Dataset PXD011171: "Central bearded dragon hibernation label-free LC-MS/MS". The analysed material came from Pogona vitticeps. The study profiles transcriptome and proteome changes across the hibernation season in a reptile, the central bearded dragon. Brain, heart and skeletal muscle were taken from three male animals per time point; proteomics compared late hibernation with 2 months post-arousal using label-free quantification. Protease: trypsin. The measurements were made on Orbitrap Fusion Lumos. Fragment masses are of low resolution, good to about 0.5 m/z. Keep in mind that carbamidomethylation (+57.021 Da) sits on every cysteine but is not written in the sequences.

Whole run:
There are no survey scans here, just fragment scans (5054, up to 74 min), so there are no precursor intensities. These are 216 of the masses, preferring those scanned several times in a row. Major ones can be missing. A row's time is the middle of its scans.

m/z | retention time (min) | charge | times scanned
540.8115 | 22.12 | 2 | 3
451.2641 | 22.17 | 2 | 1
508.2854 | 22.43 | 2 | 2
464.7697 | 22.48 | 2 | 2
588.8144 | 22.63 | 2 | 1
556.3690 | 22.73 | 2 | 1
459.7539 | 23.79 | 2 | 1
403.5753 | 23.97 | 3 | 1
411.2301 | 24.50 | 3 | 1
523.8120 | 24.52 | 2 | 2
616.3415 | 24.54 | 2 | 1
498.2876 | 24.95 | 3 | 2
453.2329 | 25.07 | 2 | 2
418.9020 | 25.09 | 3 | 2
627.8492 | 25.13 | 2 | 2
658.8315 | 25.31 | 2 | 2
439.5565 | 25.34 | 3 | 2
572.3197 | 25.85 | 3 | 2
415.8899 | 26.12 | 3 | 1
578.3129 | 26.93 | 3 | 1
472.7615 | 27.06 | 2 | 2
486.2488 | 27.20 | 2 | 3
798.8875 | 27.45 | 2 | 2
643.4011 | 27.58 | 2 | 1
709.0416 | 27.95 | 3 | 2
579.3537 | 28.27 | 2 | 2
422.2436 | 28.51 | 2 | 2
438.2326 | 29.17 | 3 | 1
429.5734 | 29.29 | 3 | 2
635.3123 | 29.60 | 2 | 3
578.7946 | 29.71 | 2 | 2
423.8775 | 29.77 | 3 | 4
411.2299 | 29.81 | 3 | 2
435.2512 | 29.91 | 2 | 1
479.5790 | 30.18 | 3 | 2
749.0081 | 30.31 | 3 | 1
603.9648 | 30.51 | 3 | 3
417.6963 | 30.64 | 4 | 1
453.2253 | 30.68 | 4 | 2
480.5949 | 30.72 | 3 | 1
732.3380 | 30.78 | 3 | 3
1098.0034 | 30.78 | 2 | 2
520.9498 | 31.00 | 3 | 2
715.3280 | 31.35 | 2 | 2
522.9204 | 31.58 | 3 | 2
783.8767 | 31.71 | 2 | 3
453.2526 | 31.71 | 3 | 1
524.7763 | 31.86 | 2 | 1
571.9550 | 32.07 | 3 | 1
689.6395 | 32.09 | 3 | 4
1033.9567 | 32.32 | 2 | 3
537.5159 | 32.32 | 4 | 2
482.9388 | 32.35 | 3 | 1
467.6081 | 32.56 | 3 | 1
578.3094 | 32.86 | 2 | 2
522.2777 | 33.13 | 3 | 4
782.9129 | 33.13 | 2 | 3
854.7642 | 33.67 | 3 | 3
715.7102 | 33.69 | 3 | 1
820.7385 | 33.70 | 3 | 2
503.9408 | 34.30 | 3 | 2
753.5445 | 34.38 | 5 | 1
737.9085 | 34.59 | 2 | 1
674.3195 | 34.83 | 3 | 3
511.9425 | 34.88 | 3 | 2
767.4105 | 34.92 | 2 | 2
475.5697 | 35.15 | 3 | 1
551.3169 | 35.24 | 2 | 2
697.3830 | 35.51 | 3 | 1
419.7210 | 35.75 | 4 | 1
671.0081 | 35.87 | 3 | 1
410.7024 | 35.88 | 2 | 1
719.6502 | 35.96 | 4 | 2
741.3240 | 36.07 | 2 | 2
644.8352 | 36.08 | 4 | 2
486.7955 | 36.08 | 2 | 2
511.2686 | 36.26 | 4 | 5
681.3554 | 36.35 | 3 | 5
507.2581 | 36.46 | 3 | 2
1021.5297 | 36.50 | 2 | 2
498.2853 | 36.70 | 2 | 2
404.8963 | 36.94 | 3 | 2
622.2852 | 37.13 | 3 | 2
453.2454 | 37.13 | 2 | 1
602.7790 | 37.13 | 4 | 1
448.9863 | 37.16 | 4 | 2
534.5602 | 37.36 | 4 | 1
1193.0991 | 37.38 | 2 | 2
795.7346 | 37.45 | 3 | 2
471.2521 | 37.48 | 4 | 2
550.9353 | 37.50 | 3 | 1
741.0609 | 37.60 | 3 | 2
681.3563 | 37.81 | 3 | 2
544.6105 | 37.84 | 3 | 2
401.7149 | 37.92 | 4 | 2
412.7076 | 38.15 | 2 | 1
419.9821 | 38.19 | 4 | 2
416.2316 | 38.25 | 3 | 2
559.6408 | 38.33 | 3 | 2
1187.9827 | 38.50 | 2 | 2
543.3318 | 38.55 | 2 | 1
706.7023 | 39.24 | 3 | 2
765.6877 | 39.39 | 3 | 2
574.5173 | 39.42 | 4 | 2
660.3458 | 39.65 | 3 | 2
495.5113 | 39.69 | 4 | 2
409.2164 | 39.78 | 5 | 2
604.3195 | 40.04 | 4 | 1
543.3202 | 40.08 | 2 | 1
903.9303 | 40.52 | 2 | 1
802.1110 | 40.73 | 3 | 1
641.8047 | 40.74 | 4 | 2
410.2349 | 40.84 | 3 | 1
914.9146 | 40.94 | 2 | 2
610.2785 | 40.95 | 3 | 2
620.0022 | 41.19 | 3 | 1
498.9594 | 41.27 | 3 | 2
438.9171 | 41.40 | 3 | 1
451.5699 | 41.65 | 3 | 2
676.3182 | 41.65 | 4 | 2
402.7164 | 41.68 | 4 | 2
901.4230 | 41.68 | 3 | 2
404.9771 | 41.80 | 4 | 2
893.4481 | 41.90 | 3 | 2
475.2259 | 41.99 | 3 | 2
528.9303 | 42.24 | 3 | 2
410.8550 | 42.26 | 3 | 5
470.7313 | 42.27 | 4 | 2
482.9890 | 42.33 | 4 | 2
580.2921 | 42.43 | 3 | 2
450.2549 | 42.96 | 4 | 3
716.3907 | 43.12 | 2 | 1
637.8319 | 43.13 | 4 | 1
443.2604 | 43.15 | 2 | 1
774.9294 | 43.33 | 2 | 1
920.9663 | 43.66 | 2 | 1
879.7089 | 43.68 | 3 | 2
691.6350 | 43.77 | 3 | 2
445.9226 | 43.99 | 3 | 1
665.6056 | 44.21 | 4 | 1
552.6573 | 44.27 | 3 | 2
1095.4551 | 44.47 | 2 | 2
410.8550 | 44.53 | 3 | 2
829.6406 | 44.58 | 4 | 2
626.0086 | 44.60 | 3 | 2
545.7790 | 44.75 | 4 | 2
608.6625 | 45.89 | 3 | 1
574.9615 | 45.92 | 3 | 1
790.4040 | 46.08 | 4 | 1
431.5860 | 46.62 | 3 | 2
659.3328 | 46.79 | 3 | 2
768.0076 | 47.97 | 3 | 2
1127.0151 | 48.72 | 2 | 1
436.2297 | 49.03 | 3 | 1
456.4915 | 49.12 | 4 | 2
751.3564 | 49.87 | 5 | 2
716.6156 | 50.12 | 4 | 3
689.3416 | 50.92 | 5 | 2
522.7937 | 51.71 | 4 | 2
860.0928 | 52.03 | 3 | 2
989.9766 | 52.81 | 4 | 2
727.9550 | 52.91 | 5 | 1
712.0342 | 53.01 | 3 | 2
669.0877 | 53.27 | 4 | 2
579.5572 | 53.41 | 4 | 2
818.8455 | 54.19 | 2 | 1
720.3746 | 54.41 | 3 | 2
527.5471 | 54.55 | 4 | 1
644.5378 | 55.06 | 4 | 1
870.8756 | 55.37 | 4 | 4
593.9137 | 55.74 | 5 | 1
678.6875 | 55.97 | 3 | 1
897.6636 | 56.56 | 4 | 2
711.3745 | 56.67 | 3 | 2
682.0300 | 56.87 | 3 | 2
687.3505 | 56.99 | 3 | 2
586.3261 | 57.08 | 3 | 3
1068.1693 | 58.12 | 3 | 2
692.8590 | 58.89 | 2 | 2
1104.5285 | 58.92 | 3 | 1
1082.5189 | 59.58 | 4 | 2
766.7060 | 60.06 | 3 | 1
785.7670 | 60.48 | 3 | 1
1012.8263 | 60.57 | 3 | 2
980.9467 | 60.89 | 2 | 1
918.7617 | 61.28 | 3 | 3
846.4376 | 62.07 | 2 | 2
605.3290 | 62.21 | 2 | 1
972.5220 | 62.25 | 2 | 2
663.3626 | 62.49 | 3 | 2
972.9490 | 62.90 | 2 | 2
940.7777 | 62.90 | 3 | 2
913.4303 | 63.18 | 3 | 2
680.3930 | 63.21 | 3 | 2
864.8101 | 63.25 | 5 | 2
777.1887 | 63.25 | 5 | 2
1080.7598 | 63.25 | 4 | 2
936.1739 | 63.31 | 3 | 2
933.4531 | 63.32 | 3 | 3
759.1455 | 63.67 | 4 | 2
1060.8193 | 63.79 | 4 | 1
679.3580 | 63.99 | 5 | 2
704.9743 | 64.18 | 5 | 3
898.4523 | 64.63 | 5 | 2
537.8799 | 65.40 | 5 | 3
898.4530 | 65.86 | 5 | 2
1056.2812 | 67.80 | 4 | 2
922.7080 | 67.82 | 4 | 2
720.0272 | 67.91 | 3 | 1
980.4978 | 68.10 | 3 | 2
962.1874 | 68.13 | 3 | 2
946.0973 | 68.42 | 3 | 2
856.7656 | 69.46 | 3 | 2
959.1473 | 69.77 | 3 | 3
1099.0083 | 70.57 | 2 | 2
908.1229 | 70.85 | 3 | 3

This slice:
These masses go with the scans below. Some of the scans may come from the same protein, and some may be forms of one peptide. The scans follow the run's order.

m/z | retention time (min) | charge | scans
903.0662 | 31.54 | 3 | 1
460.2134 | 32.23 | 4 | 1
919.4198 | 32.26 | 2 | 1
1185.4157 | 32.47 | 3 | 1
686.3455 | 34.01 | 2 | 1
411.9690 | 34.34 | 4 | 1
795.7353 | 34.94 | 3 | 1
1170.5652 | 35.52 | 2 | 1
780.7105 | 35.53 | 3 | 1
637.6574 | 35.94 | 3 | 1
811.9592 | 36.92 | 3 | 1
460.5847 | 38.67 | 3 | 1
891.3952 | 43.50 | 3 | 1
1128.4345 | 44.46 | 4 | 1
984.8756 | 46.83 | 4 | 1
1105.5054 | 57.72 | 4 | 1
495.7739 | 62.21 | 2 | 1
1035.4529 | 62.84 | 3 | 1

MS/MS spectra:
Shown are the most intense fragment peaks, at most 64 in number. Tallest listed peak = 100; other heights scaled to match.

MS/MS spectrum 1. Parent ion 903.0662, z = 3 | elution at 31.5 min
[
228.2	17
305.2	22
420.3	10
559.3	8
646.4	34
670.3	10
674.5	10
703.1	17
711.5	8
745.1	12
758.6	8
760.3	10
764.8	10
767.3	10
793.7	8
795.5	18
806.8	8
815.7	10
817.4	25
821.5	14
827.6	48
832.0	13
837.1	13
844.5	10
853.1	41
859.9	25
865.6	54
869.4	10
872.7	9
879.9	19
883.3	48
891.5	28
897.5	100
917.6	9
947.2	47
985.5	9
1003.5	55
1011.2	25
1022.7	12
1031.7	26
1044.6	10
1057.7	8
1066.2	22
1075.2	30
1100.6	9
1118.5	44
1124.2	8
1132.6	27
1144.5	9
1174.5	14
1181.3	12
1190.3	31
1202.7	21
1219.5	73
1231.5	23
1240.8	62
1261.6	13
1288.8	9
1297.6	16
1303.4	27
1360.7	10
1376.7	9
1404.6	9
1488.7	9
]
Peak assignments: 305.2 [y3 +GTK], 420.3 [y4 +D], 646.4 [y6 +PE], 760.3 [y7 +N], 817.4 [y8 +G], 1003.5 [y10 +GE], 1118.5 [y11 +D], 1219.5 [y12 +T], 1404.6 [y14 +GK], 703.1 [y14^2+], 767.3 [y15^2+ +E], 832.0 [y16^2+ +E], 947.2 [y18^2+ +TE], 1011.2 [y19^2+ +K], 1075.2 [y20^2+ +Q], 1132.6 [y21^2+ +D], 1190.3 [y22^2+ +D], 793.7 [y22^3+], 1240.8 [y23^2+ +T], 827.6 [y23^3+], 1297.6 [y24^2+ +N], 865.6 [y24^3+], 228.2 [b2 +LN], 559.3 [b5 +TDD], 1174.5 [b10], 1360.7 [b12 +EG], 1488.7 [b13 +K], 745.1 [b13^2+], 795.5 [b14^2+ +T], 853.1 [b15^2+ +D], 1031.7 [b19^2+], 1144.5 [b21^2+ +PE], 985.5 [y10-H2O], 1100.6 [y11-H2O], 1066.2 [y20-H2O^2+], 670.3 [b6-NH3], 872.7 [b16-H2O^2+], 674.5 [y13^2+ or y19^3+]
Peptide: LNTDDQKTEEEGKTDGEGNPEDGTK
Reliability: firm
Source protein: Sodium channel regulatory subunit beta-2 isoform X1 (SCN2B, A0A6J0TNH3)

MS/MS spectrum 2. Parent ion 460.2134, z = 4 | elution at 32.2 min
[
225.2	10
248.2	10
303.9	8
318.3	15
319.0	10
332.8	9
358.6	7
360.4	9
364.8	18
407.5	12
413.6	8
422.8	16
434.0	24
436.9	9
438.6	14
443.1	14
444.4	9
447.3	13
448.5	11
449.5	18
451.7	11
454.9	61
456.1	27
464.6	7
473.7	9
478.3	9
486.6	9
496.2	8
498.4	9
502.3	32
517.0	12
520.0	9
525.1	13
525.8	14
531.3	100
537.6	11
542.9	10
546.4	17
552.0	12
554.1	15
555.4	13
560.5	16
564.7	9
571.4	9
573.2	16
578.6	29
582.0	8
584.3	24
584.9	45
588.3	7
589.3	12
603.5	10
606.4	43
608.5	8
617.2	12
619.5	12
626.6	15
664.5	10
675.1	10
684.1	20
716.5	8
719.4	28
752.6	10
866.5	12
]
Peak assignments: 318.3 [y3 +NGK], 606.4 [y5 +CK], 303.9 [y5^2+], 719.4 [y6 +L], 866.5 [y7 +F], 434.0 [y7^2+], 498.4 [y8^2+ +E], 555.4 [y9^2+ +N], 619.5 [y10^2+ +K], 684.1 [y11^2+ +E], 502.3 [y12^3+ +H], 531.3 [y13^3+ +S], 248.2 [b2 +SC], 560.5 [b9^2+], 588.3 [y5-H2O]
Peptide: SCSHEKNEFLCKNGK
Reliability: firm
Source protein: Prolow-density lipoprotein receptor-related protein 1 isoform X1 (LRP1, A0A6J0SDP0)

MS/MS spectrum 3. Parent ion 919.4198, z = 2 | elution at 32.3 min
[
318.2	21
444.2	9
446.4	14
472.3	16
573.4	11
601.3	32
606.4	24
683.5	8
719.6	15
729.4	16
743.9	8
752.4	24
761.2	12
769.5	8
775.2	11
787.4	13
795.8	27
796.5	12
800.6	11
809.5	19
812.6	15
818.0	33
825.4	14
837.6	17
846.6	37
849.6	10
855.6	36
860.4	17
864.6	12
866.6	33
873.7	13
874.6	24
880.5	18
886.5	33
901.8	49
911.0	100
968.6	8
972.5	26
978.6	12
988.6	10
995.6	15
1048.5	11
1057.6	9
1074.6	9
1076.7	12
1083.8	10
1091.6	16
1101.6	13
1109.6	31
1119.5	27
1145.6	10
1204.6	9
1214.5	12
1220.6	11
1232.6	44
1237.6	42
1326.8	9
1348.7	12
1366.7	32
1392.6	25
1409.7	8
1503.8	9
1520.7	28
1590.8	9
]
The same neutral mass as scan 2, at another charge and at about the same time. The peaks in common include scan 2's y3, y5, y6 and y7.
Peak assignments: 318.2 [y3 +NGK], 446.4 [y4 +K], 606.4 [y5 +C], 719.6 [y6 +L], 866.6 [y7 +F], 995.6 [y8 +E], 1109.6 [y9 +N], 1237.6 [y10 +K], 1366.7 [y11 +E], 1503.8 [y12 +H], 1590.8 [y13 +S], 472.3 [b4], 601.3 [b5 +E], 729.4 [b6 +K], 972.5 [b8 +NE], 1119.5 [b9 +F], 1232.6 [b10 +L], 1392.6 [b11 +C], 1520.7 [b12 +K], 818.0 [b13^2+ +N], 846.6 [b14^2+ +G], 1220.6 [y10-NH3], 1348.7 [y11-H2O], 825.4 [b7-H2O], 1101.6 [b9-H2O], 1214.5 [b10-H2O], 444.2 [a4], 1204.6 [a10]
Peptide: SCSHEKNEFLCKNGK
Reliability: firm
Source protein: Prolow-density lipoprotein receptor-related protein 1 isoform X1 (LRP1, A0A6J0SDP0)

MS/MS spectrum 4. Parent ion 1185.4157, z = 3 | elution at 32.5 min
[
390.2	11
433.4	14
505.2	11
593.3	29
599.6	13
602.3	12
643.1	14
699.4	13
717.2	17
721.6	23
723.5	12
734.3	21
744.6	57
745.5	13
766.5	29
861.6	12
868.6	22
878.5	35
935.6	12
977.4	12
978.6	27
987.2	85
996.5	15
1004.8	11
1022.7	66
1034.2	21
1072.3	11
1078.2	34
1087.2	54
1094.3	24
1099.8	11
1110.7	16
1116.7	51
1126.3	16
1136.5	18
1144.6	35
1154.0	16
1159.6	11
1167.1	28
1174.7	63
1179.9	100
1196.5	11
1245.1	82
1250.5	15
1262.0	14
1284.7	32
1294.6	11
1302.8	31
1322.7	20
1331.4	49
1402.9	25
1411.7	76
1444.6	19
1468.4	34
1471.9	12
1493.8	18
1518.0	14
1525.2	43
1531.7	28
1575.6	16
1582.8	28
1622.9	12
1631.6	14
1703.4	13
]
Peak assignments: 433.4 [y4], 593.3 [y5 +C], 721.6 [y6 +K], 868.6 [y7 +F], 996.5 [y8 +Q], 1110.7 [y9 +N], 599.6 [y10^2+ +S], 1284.7 [y11 +S], 643.1 [y11^2+], 1444.6 [y12 +C], 1531.7 [y13 +S], 766.5 [y13^2+], 878.5 [y15^2+ +SH], 987.2 [y17^2+ +GC], 1022.7 [y18^2+ +A], 1087.2 [y19^2+ +E], 1144.6 [y20^2+ +D], 1245.1 [y22^2+ +NS], 1302.8 [y23^2+ +D], 1331.4 [y24^2+ +G], 1468.4 [y26^2+ +DC], 390.2 [b3 +CDN], 505.2 [b4 +D], 734.3 [b6 +ND], 1078.2 [y19-H2O^2+], 602.3 [b5-NH3], 717.2 [b6-NH3], 1250.5 [b11-NH3], 978.6 [y8-H2O or y17-NH3^2+]
Peptide: CDNDNDCGDNSDEAGCSHSCSSNQFKCNSGR
Reliability: firm
Source protein: Prolow-density lipoprotein receptor-related protein 1 isoform X1 (LRP1, A0A6J0SDP0)

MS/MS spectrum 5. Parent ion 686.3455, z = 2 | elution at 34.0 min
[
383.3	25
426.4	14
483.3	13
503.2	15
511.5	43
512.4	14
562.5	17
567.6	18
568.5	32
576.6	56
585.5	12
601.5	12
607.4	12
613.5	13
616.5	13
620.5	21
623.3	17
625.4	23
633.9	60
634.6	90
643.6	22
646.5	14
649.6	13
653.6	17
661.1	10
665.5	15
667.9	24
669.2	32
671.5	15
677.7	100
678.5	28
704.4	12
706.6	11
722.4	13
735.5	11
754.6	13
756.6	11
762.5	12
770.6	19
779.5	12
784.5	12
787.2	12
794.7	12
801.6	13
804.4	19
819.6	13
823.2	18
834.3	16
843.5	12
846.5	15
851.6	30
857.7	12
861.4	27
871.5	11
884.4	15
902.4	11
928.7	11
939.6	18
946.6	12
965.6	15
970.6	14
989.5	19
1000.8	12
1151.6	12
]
Peak assignments: 804.4 [y8], 861.4 [y9 +G], 989.5 [y10 +K], 383.3 [b3 +RLI], 511.5 [b4 +K], 568.5 [b5 +G], 665.5 [b6 +P], 851.6 [b8 +GE], 965.6 [b9 +N], 1151.6 [b11 +GE], 576.6 [b11^2+], 633.9 [b12^2+ +D], 503.2 [y5-H2O], 677.7 [precursor-H2O^2+], 512.4 [b4 13C]
Peptide: RLIKGPGENGEDS
Reliability: firm
Source protein: Twinfilin-2 (TWF2, A0ABM5FKD7)

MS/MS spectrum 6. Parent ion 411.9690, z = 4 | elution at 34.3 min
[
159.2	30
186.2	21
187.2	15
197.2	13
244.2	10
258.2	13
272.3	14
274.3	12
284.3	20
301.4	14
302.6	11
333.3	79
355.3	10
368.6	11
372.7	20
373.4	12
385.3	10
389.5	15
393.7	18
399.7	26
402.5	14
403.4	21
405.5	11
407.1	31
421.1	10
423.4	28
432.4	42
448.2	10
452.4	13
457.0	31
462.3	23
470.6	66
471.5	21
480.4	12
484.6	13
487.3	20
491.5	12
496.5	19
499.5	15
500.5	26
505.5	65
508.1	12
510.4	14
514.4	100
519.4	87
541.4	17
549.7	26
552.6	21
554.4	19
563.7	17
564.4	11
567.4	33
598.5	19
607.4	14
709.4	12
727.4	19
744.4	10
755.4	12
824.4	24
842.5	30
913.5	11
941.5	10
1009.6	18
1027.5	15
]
Peak assignments: 333.3 [y3 +GEK], 432.4 [y4 +V], 519.4 [y5 +S], 186.2 [b2 +GK], 487.3 [b5 +DGE], 244.2 [b5^2+], 744.4 [b7 +TR], 470.6 [b9^2+ +PV], 1027.5 [b10 +S], 514.4 [b10^2+], 607.4 [b12^2+ +VS], 258.2 [y2-H2O], 727.4 [b7-NH3], 1009.6 [b10-H2O], 505.5 [b10-H2O^2+], 598.5 [b12-H2O^2+]
Peptide: GKDGETRPVSVSVGEK
Reliability: firm
Source protein: 10 kDa heat shock protein, mitochondrial (HSPE1, A0A6J0TQY0)

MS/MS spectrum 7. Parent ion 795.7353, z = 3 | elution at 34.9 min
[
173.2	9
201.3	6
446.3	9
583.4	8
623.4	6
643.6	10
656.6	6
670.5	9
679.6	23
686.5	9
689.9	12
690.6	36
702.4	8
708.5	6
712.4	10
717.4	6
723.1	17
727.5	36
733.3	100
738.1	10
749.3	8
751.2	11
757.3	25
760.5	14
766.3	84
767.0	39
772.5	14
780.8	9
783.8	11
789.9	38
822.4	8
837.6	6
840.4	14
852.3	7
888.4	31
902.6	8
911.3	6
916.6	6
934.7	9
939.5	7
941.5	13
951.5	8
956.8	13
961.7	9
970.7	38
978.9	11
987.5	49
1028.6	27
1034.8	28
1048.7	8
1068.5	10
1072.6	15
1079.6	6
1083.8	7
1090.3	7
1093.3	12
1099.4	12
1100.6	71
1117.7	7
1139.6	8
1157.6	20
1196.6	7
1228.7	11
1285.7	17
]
Peak assignments: -
Peptide: unassigned

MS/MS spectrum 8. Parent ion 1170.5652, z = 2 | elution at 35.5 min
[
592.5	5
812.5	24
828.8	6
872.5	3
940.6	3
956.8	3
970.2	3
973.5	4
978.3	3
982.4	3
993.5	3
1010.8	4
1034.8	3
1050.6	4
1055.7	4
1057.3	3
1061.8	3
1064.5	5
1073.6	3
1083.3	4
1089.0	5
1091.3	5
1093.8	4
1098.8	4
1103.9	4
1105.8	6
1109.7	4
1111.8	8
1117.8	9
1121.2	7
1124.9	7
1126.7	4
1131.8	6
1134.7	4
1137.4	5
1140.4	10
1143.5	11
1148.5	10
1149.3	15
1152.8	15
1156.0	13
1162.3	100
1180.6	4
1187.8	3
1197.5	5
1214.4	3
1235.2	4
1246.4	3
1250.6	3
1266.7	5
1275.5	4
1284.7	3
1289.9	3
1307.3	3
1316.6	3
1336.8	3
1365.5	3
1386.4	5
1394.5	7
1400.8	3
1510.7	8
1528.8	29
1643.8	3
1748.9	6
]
Peak assignments: 592.5 [y5], 1143.5 [y10], 1400.8 [y12 +KE], 1528.8 [y13 +Q], 1643.8 [y14 +D], 812.5 [b7], 940.6 [b8 +Q], 1197.5 [b10 +KE], 1284.7 [b11 +S], 1748.9 [b15], 1510.7 [y13-H2O], 1050.6 [b9-H2O], 1180.6 [b10-NH3], 1266.7 [b11-H2O]
Peptide: NRNIQADQKESSFTETNTTR
Reliability: good
Source protein: G-protein coupled receptor-associated protein LMBRD2 (LMBRD2, A0A6J0TWC1)

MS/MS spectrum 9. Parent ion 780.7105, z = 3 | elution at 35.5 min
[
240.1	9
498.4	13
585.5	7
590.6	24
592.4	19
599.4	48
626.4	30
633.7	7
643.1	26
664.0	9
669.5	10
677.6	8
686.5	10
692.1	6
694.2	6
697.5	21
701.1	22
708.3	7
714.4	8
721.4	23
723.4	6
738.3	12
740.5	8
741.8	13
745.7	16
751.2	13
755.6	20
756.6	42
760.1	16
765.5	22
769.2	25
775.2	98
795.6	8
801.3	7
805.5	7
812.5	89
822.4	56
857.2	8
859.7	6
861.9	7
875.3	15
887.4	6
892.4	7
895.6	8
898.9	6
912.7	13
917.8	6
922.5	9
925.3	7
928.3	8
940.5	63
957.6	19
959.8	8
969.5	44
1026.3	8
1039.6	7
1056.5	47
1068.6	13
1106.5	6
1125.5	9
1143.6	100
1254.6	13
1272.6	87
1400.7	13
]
Same neutral mass as scan 8, in a different charge state and at about the same time. The peaks in common include that scan's b7, b8, y5, y10 and y12.
Peak assignments: 592.4 [y5], 721.4 [y6 +E], 822.4 [y7 +T], 969.5 [y8 +F], 1056.5 [y9 +S], 1143.6 [y10 +S], 1272.6 [y11 +E], 1400.7 [y12 +K], 701.1 [y12^2+], 498.4 [b4], 626.4 [b5 +Q], 697.5 [b6 +A], 812.5 [b7 +D], 940.5 [b8 +Q], 1068.6 [b9 +K], 599.4 [b10^2+ +E], 643.1 [b11^2+ +S], 686.5 [b12^2+ +S], 760.1 [b13^2+ +F], 875.3 [b15^2+ +TE], 805.5 [y7-NH3], 1254.6 [y11-H2O], 692.1 [y12-H2O^2+], 677.6 [b12-H2O^2+], 669.5 [a6]
Peptide: NRNIQADQKESSFTETNTTR
Reliability: firm
Source protein: G-protein coupled receptor-associated protein LMBRD2 (LMBRD2, A0A6J0TWC1)

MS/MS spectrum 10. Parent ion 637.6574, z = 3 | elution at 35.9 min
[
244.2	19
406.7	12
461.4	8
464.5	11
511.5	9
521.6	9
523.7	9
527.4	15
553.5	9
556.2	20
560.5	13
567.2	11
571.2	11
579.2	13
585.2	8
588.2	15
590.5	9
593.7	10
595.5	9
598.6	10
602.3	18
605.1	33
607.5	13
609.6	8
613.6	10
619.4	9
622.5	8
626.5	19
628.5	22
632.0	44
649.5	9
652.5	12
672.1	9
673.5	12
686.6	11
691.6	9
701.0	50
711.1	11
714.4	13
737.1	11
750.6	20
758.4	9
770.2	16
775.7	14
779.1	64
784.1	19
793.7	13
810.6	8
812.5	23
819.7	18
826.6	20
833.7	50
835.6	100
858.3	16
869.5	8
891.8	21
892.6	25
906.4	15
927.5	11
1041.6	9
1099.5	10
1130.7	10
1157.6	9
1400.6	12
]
Peak assignments: 527.4 [y4], 626.5 [y5 +V], 812.5 [y7 +GE], 927.5 [y8 +D], 464.5 [y8^2+], 1157.6 [y10 +DD], 1400.6 [y13 +GGE], 701.0 [y13^2+], 750.6 [y14^2+ +V], 779.1 [y15^2+ +G], 835.6 [y16^2+ +L], 511.5 [b5], 869.5 [b9], 1099.5 [b11 +DD], 607.5 [b7-H2O], 579.2 [b12^2+ or y10^2+], 632.0 [precursor-H2O^3+]
Peptide: KILGVGGEDDDGEVHRSK
Reliability: firm
Source protein: Tumor protein p53-inducible protein 11 (TP53I11, A0A6J0U2G1)

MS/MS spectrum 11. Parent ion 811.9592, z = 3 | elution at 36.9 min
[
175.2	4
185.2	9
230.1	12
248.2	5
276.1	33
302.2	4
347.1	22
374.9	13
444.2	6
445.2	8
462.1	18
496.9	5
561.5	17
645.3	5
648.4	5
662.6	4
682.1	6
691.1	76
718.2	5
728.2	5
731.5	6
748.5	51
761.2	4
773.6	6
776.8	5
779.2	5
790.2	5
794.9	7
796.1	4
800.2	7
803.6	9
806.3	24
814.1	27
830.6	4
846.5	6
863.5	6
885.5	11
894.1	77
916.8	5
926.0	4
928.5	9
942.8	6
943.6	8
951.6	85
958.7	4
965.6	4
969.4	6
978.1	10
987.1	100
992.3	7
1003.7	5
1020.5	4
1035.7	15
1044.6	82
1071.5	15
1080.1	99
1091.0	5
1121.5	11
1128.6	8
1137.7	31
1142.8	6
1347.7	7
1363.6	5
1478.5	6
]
Peak assignments: 175.2 [y1 +R], 374.9 [y6^2+], 863.5 [y7 +D], 496.9 [y8^2+ +E], 1121.5 [y9 +E], 561.5 [y9^2+], 691.1 [y12^2+ +GSD], 814.1 [y14^2+ +MD], 894.1 [y15^2+ +C], 951.6 [y16^2+ +D], 987.1 [y17^2+ +A], 1044.6 [y18^2+ +D], 1080.1 [y19^2+ +A], 1137.7 [y20^2+ +D], 276.1 [b2 +CD], 347.1 [b3 +A], 462.1 [b4 +D], 731.5 [y6-NH3], 1363.6 [y12-NH3], 978.1 [y17-H2O^2+], 1128.6 [y20-H2O^2+], 444.2 [b4-H2O], 790.2 [b7-H2O], 748.5 [y13^2+ or y6], 1035.7 [y18-H2O^2+ or y18-NH3^2+], 806.3 [precursor-H2O^3+]
Peptide: CDADADCMDGSDEEDCGTRVR
Reliability: firm
Source protein: Prolow-density lipoprotein receptor-related protein 1 isoform X1 (LRP1, A0A6J0SDP0)

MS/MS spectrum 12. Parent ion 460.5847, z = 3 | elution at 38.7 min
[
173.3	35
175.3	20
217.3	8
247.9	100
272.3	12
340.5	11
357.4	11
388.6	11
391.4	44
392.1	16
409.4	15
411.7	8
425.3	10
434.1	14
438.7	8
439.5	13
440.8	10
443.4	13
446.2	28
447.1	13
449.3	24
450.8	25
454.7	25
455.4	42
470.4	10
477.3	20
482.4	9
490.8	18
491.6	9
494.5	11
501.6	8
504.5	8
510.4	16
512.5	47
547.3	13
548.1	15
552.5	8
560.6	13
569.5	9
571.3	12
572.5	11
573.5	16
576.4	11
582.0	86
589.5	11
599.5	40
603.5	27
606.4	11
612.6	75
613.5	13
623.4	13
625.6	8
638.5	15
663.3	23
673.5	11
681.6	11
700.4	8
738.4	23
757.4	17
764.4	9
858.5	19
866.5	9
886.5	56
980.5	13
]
Peak assignments: 175.3 [y1 +R], 494.5 [y3 +YR], 247.9 [y3^2+], 623.4 [y4 +E], 391.4 [y6^2+ +TG], 512.5 [y8^2+ +LE], 357.4 [b3 +SIR], 470.4 [b4 +L], 599.5 [b5 +E], 700.4 [b6 +T], 757.4 [b7 +G], 886.5 [b8 +E], 603.5 [b10^2+ +YR], 477.3 [y3-NH3], 173.3 [a2], 454.7 [precursor-H2O^3+]
Peptide: SIRLETGEYRR
Reliability: firm
Source protein: Alpha-internexin-like (LOC110079824, A0ABM5GL14)

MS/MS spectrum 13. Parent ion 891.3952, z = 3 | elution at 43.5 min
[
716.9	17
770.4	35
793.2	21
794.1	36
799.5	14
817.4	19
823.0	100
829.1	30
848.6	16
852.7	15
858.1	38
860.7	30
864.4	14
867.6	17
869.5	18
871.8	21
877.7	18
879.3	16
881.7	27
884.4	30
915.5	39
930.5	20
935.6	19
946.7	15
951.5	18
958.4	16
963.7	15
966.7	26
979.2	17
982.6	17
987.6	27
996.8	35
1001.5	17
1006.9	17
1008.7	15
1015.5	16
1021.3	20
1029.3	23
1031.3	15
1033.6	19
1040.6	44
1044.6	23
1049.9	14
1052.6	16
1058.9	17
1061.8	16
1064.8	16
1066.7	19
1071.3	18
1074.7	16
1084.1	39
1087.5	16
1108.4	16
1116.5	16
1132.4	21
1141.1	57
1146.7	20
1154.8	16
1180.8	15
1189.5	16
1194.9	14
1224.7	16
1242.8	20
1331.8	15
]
Peak assignments: 858.1 [y14^2+], 915.5 [y15^2+ +D], 996.8 [y16^2+ +Y], 1040.6 [y17^2+ +S], 1084.1 [y18^2+ +S], 1141.1 [y19^2+ +N], 958.4 [b8], 1087.5 [b9 +E]
Peptide: EYVNSSYDESNEDDEIRPVQQR
Reliability: good
Source protein: Outer mitochondrial transmembrane helix translocase (ATAD1, A0A6J0U831)

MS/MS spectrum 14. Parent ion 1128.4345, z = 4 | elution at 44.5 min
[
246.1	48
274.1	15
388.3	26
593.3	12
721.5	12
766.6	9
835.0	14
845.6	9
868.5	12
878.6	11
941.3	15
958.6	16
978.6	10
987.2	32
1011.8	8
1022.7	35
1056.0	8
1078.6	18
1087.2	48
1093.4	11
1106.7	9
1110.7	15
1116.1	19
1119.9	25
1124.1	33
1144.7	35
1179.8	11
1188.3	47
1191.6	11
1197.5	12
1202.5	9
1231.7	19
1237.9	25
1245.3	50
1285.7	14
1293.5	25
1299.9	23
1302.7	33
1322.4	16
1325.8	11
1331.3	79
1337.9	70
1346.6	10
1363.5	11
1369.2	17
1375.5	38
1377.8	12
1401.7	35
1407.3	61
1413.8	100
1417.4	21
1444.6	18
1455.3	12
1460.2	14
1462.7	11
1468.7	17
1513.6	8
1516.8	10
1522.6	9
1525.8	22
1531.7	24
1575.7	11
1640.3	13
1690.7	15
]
Against scan 4, the neutral mass is about 956.48 Da heavier. The peaks in common include that scan's y17^2+, y18^2+, y19^2+, y20^2+, y22^2+, y23^2+, y24^2+ and y26^2+. Moved by the same mass: that scan's b3 to 1346.6 (b10 here), b6 to 1690.7 (b13 here).
Peak assignments: 593.3 [y5], 721.5 [y6 +K], 868.5 [y7 +F], 1110.7 [y9 +NQ], 1197.5 [y10 +S], 1444.6 [y12 +CS], 1531.7 [y13 +S], 766.6 [y13^2+], 835.0 [y14^2+ +H], 878.6 [y15^2+ +S], 958.6 [y16^2+ +C], 987.2 [y17^2+ +G], 1022.7 [y18^2+ +A], 1087.2 [y19^2+ +E], 1144.7 [y20^2+ +D], 1188.3 [y21^2+ +S], 1245.3 [y22^2+ +N], 1302.7 [y23^2+ +D], 1331.3 [y24^2+ +G], 941.3 [y25^3+ +C], 1468.7 [y26^2+ +D], 1525.8 [y27^2+ +N], 1056.0 [y28^3+ +D], 1640.3 [y29^2+ +N], 1299.9 [y33^3+], 1337.9 [y34^3+ +N], 1375.5 [y35^3+ +I], 274.1 [b2 +CI], 388.3 [b3 +N], 1346.6 [b10], 1575.7 [b12 +DN], 1690.7 [b13 +D], 1513.6 [y13-H2O], 246.1 [a2], 1293.5 [y23-H2O^2+ or y33-H2O^3+], 1124.1 [precursor-H2O^4+]
Peptide: CININWRCDNDNDCGDNSDEAGCSHSCSSNQFKCNSGR
Reliability: firm
Source protein: Prolow-density lipoprotein receptor-related protein 1 isoform X1 (LRP1, A0A6J0SDP0)

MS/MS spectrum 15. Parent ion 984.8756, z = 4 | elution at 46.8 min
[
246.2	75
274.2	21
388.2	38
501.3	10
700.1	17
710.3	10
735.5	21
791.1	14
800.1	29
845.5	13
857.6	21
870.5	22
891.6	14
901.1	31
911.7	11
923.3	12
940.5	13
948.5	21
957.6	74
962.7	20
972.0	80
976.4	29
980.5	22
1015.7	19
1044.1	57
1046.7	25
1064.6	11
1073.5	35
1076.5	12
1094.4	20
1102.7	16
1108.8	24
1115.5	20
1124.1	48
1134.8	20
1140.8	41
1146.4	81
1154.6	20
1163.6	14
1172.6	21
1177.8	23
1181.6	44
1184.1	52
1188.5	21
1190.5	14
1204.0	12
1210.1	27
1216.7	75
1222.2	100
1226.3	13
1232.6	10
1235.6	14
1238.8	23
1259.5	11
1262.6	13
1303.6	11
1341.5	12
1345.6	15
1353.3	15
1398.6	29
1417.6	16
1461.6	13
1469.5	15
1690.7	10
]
Compared with scan 14, this peptide measures about 574.24 Da lighter. Recurring here: scan 14's b2, b3 and b13. Moved by the same mass, divided by the ion's charge: that scan's y12 to 870.5 (y7 here), y17^2+ to 700.1 (y12^2+ here), y18^2+ to 735.5 (y13^2+ here), y19^2+ to 800.1 (y14^2+ here), y20^2+ to 857.6 (y15^2+ here).
Peak assignments: 710.3 [y6], 870.5 [y7 +C], 1094.4 [y9 +HS], 1181.6 [y10 +S], 1398.6 [y12 +GC], 700.1 [y12^2+], 1469.5 [y13 +A], 735.5 [y13^2+], 800.1 [y14^2+ +E], 857.6 [y15^2+ +D], 901.1 [y16^2+ +S], 1015.7 [y18^2+ +DN], 1044.1 [y19^2+ +G], 1124.1 [y20^2+ +C], 1238.8 [y22^2+ +ND], 1353.3 [y24^2+ +ND], 1146.4 [y29^3+], 1184.1 [y30^3+ +I], 1222.2 [y31^3+ +N], 274.2 [b2 +CI], 388.2 [b3 +N], 501.3 [b4 +I], 1232.6 [b9], 1461.6 [b11 +ND], 1690.7 [b13 +ND], 1134.8 [b29^3+], 1163.6 [y10-H2O], 246.2 [a2], 940.5 [b7-NH3 or y8-NH3], 957.6 [b7 or y8], 1076.5 [y9-H2O or b27^3+], 1172.6 [y21-H2O^2+ or b30^3+], 980.5 [precursor-H2O^4+]
Peptide: CININWRCDNDNDCGDNSDEAGCSHSCSSNQFK
Reliability: firm
Source protein: Prolow-density lipoprotein receptor-related protein 1 isoform X1 (LRP1, A0A6J0SDP0)

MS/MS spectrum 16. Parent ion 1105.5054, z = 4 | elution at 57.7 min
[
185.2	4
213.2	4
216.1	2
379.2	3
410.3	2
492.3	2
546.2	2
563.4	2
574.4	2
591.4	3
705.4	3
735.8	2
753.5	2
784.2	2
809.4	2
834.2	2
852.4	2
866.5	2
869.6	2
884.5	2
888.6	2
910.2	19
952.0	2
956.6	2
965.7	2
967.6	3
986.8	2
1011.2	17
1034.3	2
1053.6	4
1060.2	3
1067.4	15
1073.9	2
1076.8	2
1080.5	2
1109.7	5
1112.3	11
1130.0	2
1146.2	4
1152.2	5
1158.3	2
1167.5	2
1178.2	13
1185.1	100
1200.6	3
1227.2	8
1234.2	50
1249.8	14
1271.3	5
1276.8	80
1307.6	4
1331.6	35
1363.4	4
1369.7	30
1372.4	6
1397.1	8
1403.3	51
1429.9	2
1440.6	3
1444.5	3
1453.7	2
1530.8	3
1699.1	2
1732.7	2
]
Peak assignments: 910.2 [y14^2+], 967.6 [y15^2+ +D], 1011.2 [y16^2+ +S], 1112.3 [y18^2+ +SD], 1249.8 [y20^2+ +FQ], 1276.8 [y31^3+], 1331.6 [y32^3+ +Y], 1369.7 [y33^3+ +N], 1403.3 [y34^3+ +T], 213.2 [b2 +VL], 591.4 [b5 +TNY], 869.6 [b7 +MF], 1178.2 [y29-H2O^3+], 1227.2 [y30-H2O^3+], 1397.1 [y34-H2O^3+], 705.4 [b6-NH3], 852.4 [b7-NH3], 185.2 [a2]
Peptide: VLTNYMFPQQPRSDEDFQSDSDSFNPTLWEEQRQQR
Reliability: good
Source protein: Leucine-rich repeat-containing protein 7 isoform X1 (LRRC7, A0A6J0TRK4)

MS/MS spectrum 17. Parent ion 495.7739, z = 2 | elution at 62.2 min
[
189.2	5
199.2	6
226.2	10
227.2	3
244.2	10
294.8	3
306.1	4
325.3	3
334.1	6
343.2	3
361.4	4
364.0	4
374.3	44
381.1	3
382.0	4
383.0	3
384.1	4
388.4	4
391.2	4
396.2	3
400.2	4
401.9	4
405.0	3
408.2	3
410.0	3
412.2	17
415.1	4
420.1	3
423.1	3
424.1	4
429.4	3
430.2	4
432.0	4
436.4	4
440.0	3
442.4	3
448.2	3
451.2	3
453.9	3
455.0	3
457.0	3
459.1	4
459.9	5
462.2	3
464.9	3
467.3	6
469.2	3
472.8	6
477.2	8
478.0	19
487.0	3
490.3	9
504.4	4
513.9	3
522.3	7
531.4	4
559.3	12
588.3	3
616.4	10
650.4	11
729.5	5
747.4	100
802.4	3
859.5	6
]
Peak assignments: 189.2 [y2 +GL], 522.3 [y4 +WF], 650.4 [y5 +K], 747.4 [y6 +P], 374.3 [y6^2+], 244.2 [b3 +SGV], 469.2 [b5 +PK], 802.4 [b7 +WF], 859.5 [b8 +G], 226.2 [b3-H2O]
Peptide: SGVPKWFGL
Reliability: firm
Source protein: Large ribosomal subunit protein uL23m (MRPL23, A0ABM5F8N5)

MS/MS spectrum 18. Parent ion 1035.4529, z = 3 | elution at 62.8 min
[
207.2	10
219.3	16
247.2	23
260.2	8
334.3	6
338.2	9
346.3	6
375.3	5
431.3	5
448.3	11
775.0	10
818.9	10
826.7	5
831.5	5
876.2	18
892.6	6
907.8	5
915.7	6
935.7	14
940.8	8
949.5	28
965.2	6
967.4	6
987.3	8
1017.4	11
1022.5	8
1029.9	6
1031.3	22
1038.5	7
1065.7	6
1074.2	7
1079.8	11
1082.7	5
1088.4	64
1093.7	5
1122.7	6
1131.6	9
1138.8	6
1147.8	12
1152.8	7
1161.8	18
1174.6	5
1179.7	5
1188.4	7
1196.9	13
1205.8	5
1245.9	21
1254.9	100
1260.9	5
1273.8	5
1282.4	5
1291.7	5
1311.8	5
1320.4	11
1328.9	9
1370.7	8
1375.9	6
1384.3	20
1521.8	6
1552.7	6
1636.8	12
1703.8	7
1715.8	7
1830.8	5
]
Peak assignments: 207.2 [y2 +GM], 338.2 [y3 +M], 247.2 [b2 +VF], 346.3 [b3 +V], 892.6 [b8], 1521.8 [b14], 1636.8 [b15 +D], 818.9 [b15^2+], 876.2 [b16^2+ +N], 949.5 [b17^2+ +F], 1031.3 [b18^2+ +Y], 1088.4 [b19^2+ +N], 1161.8 [b20^2+ +F], 775.0 [b20^3+], 1196.9 [b21^2+ +A], 1254.9 [b22^2+ +D], 1320.4 [b23^2+ +M], 1384.3 [b24^2+ +Q], 448.3 [y4-H2O], 1205.8 [y21-H2O^2+], 940.8 [b17-H2O^2+], 1152.8 [b20-H2O^2+], 1245.9 [b22-H2O^2+], 219.3 [a2]
Peptide: VFVSEDKSSASREVDNFYNFADMQMGM
Reliability: firm
Source protein: Protein XRP2 (RP2, A0A6J0TZH8)

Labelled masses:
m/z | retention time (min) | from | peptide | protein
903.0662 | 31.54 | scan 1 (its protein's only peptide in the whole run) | LNTDDQKTEEEGKTDGEGNPEDGTK | SCN2B (rests on one peptide)
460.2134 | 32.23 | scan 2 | SCSHEKNEFLCKNGK | LRP1
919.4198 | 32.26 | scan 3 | SCSHEKNEFLCKNGK | LRP1
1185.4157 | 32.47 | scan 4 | CDNDNDCGDNSDEAGCSHSCSSNQFKCNSGR | LRP1
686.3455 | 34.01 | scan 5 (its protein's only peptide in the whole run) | RLIKGPGENGEDS | TWF2 (rests on one peptide)
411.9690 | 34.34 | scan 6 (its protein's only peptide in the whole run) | GKDGETRPVSVSVGEK | HSPE1 (rests on one peptide)
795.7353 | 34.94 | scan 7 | no label | -
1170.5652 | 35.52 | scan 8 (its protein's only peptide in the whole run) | NRNIQADQKESSFTETNTTR | LMBRD2 (rests on one peptide)
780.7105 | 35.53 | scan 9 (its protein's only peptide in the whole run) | NRNIQADQKESSFTETNTTR | LMBRD2 (rests on one peptide)
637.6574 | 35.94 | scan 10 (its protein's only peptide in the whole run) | KILGVGGEDDDGEVHRSK | TP53I11 (rests on one peptide)
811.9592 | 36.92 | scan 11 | CDADADCMDGSDEEDCGTRVR | LRP1
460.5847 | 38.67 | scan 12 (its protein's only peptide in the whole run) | SIRLETGEYRR | Alpha-internexin-like (A0ABM5GL14) (rests on one peptide)
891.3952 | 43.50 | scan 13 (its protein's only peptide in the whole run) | EYVNSSYDESNEDDEIRPVQQR | ATAD1 (rests on one peptide)
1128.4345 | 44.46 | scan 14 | CININWRCDNDNDCGDNSDEAGCSHSCSSNQFKCNSGR | LRP1
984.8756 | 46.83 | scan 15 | CININWRCDNDNDCGDNSDEAGCSHSCSSNQFK | LRP1
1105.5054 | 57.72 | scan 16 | VLTNYMFPQQPRSDEDFQSDSDSFNPTLWEEQRQQR | LRRC7
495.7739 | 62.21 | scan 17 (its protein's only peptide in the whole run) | SGVPKWFGL | MRPL23 (rests on one peptide)
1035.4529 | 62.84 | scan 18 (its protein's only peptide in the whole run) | VFVSEDKSSASREVDNFYNFADMQMGM | RP2 (rests on one peptide)

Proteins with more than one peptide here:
- Scans 2, 3, 4, 11, 14 and 15: 5 peptides of Prolow-density lipoprotein receptor-related protein 1 isoform X1 (LRP1, A0A6J0SDP0). These scans cover residues 1066-1103, 3704-3724 and 3812-3826 of its 4619 residues.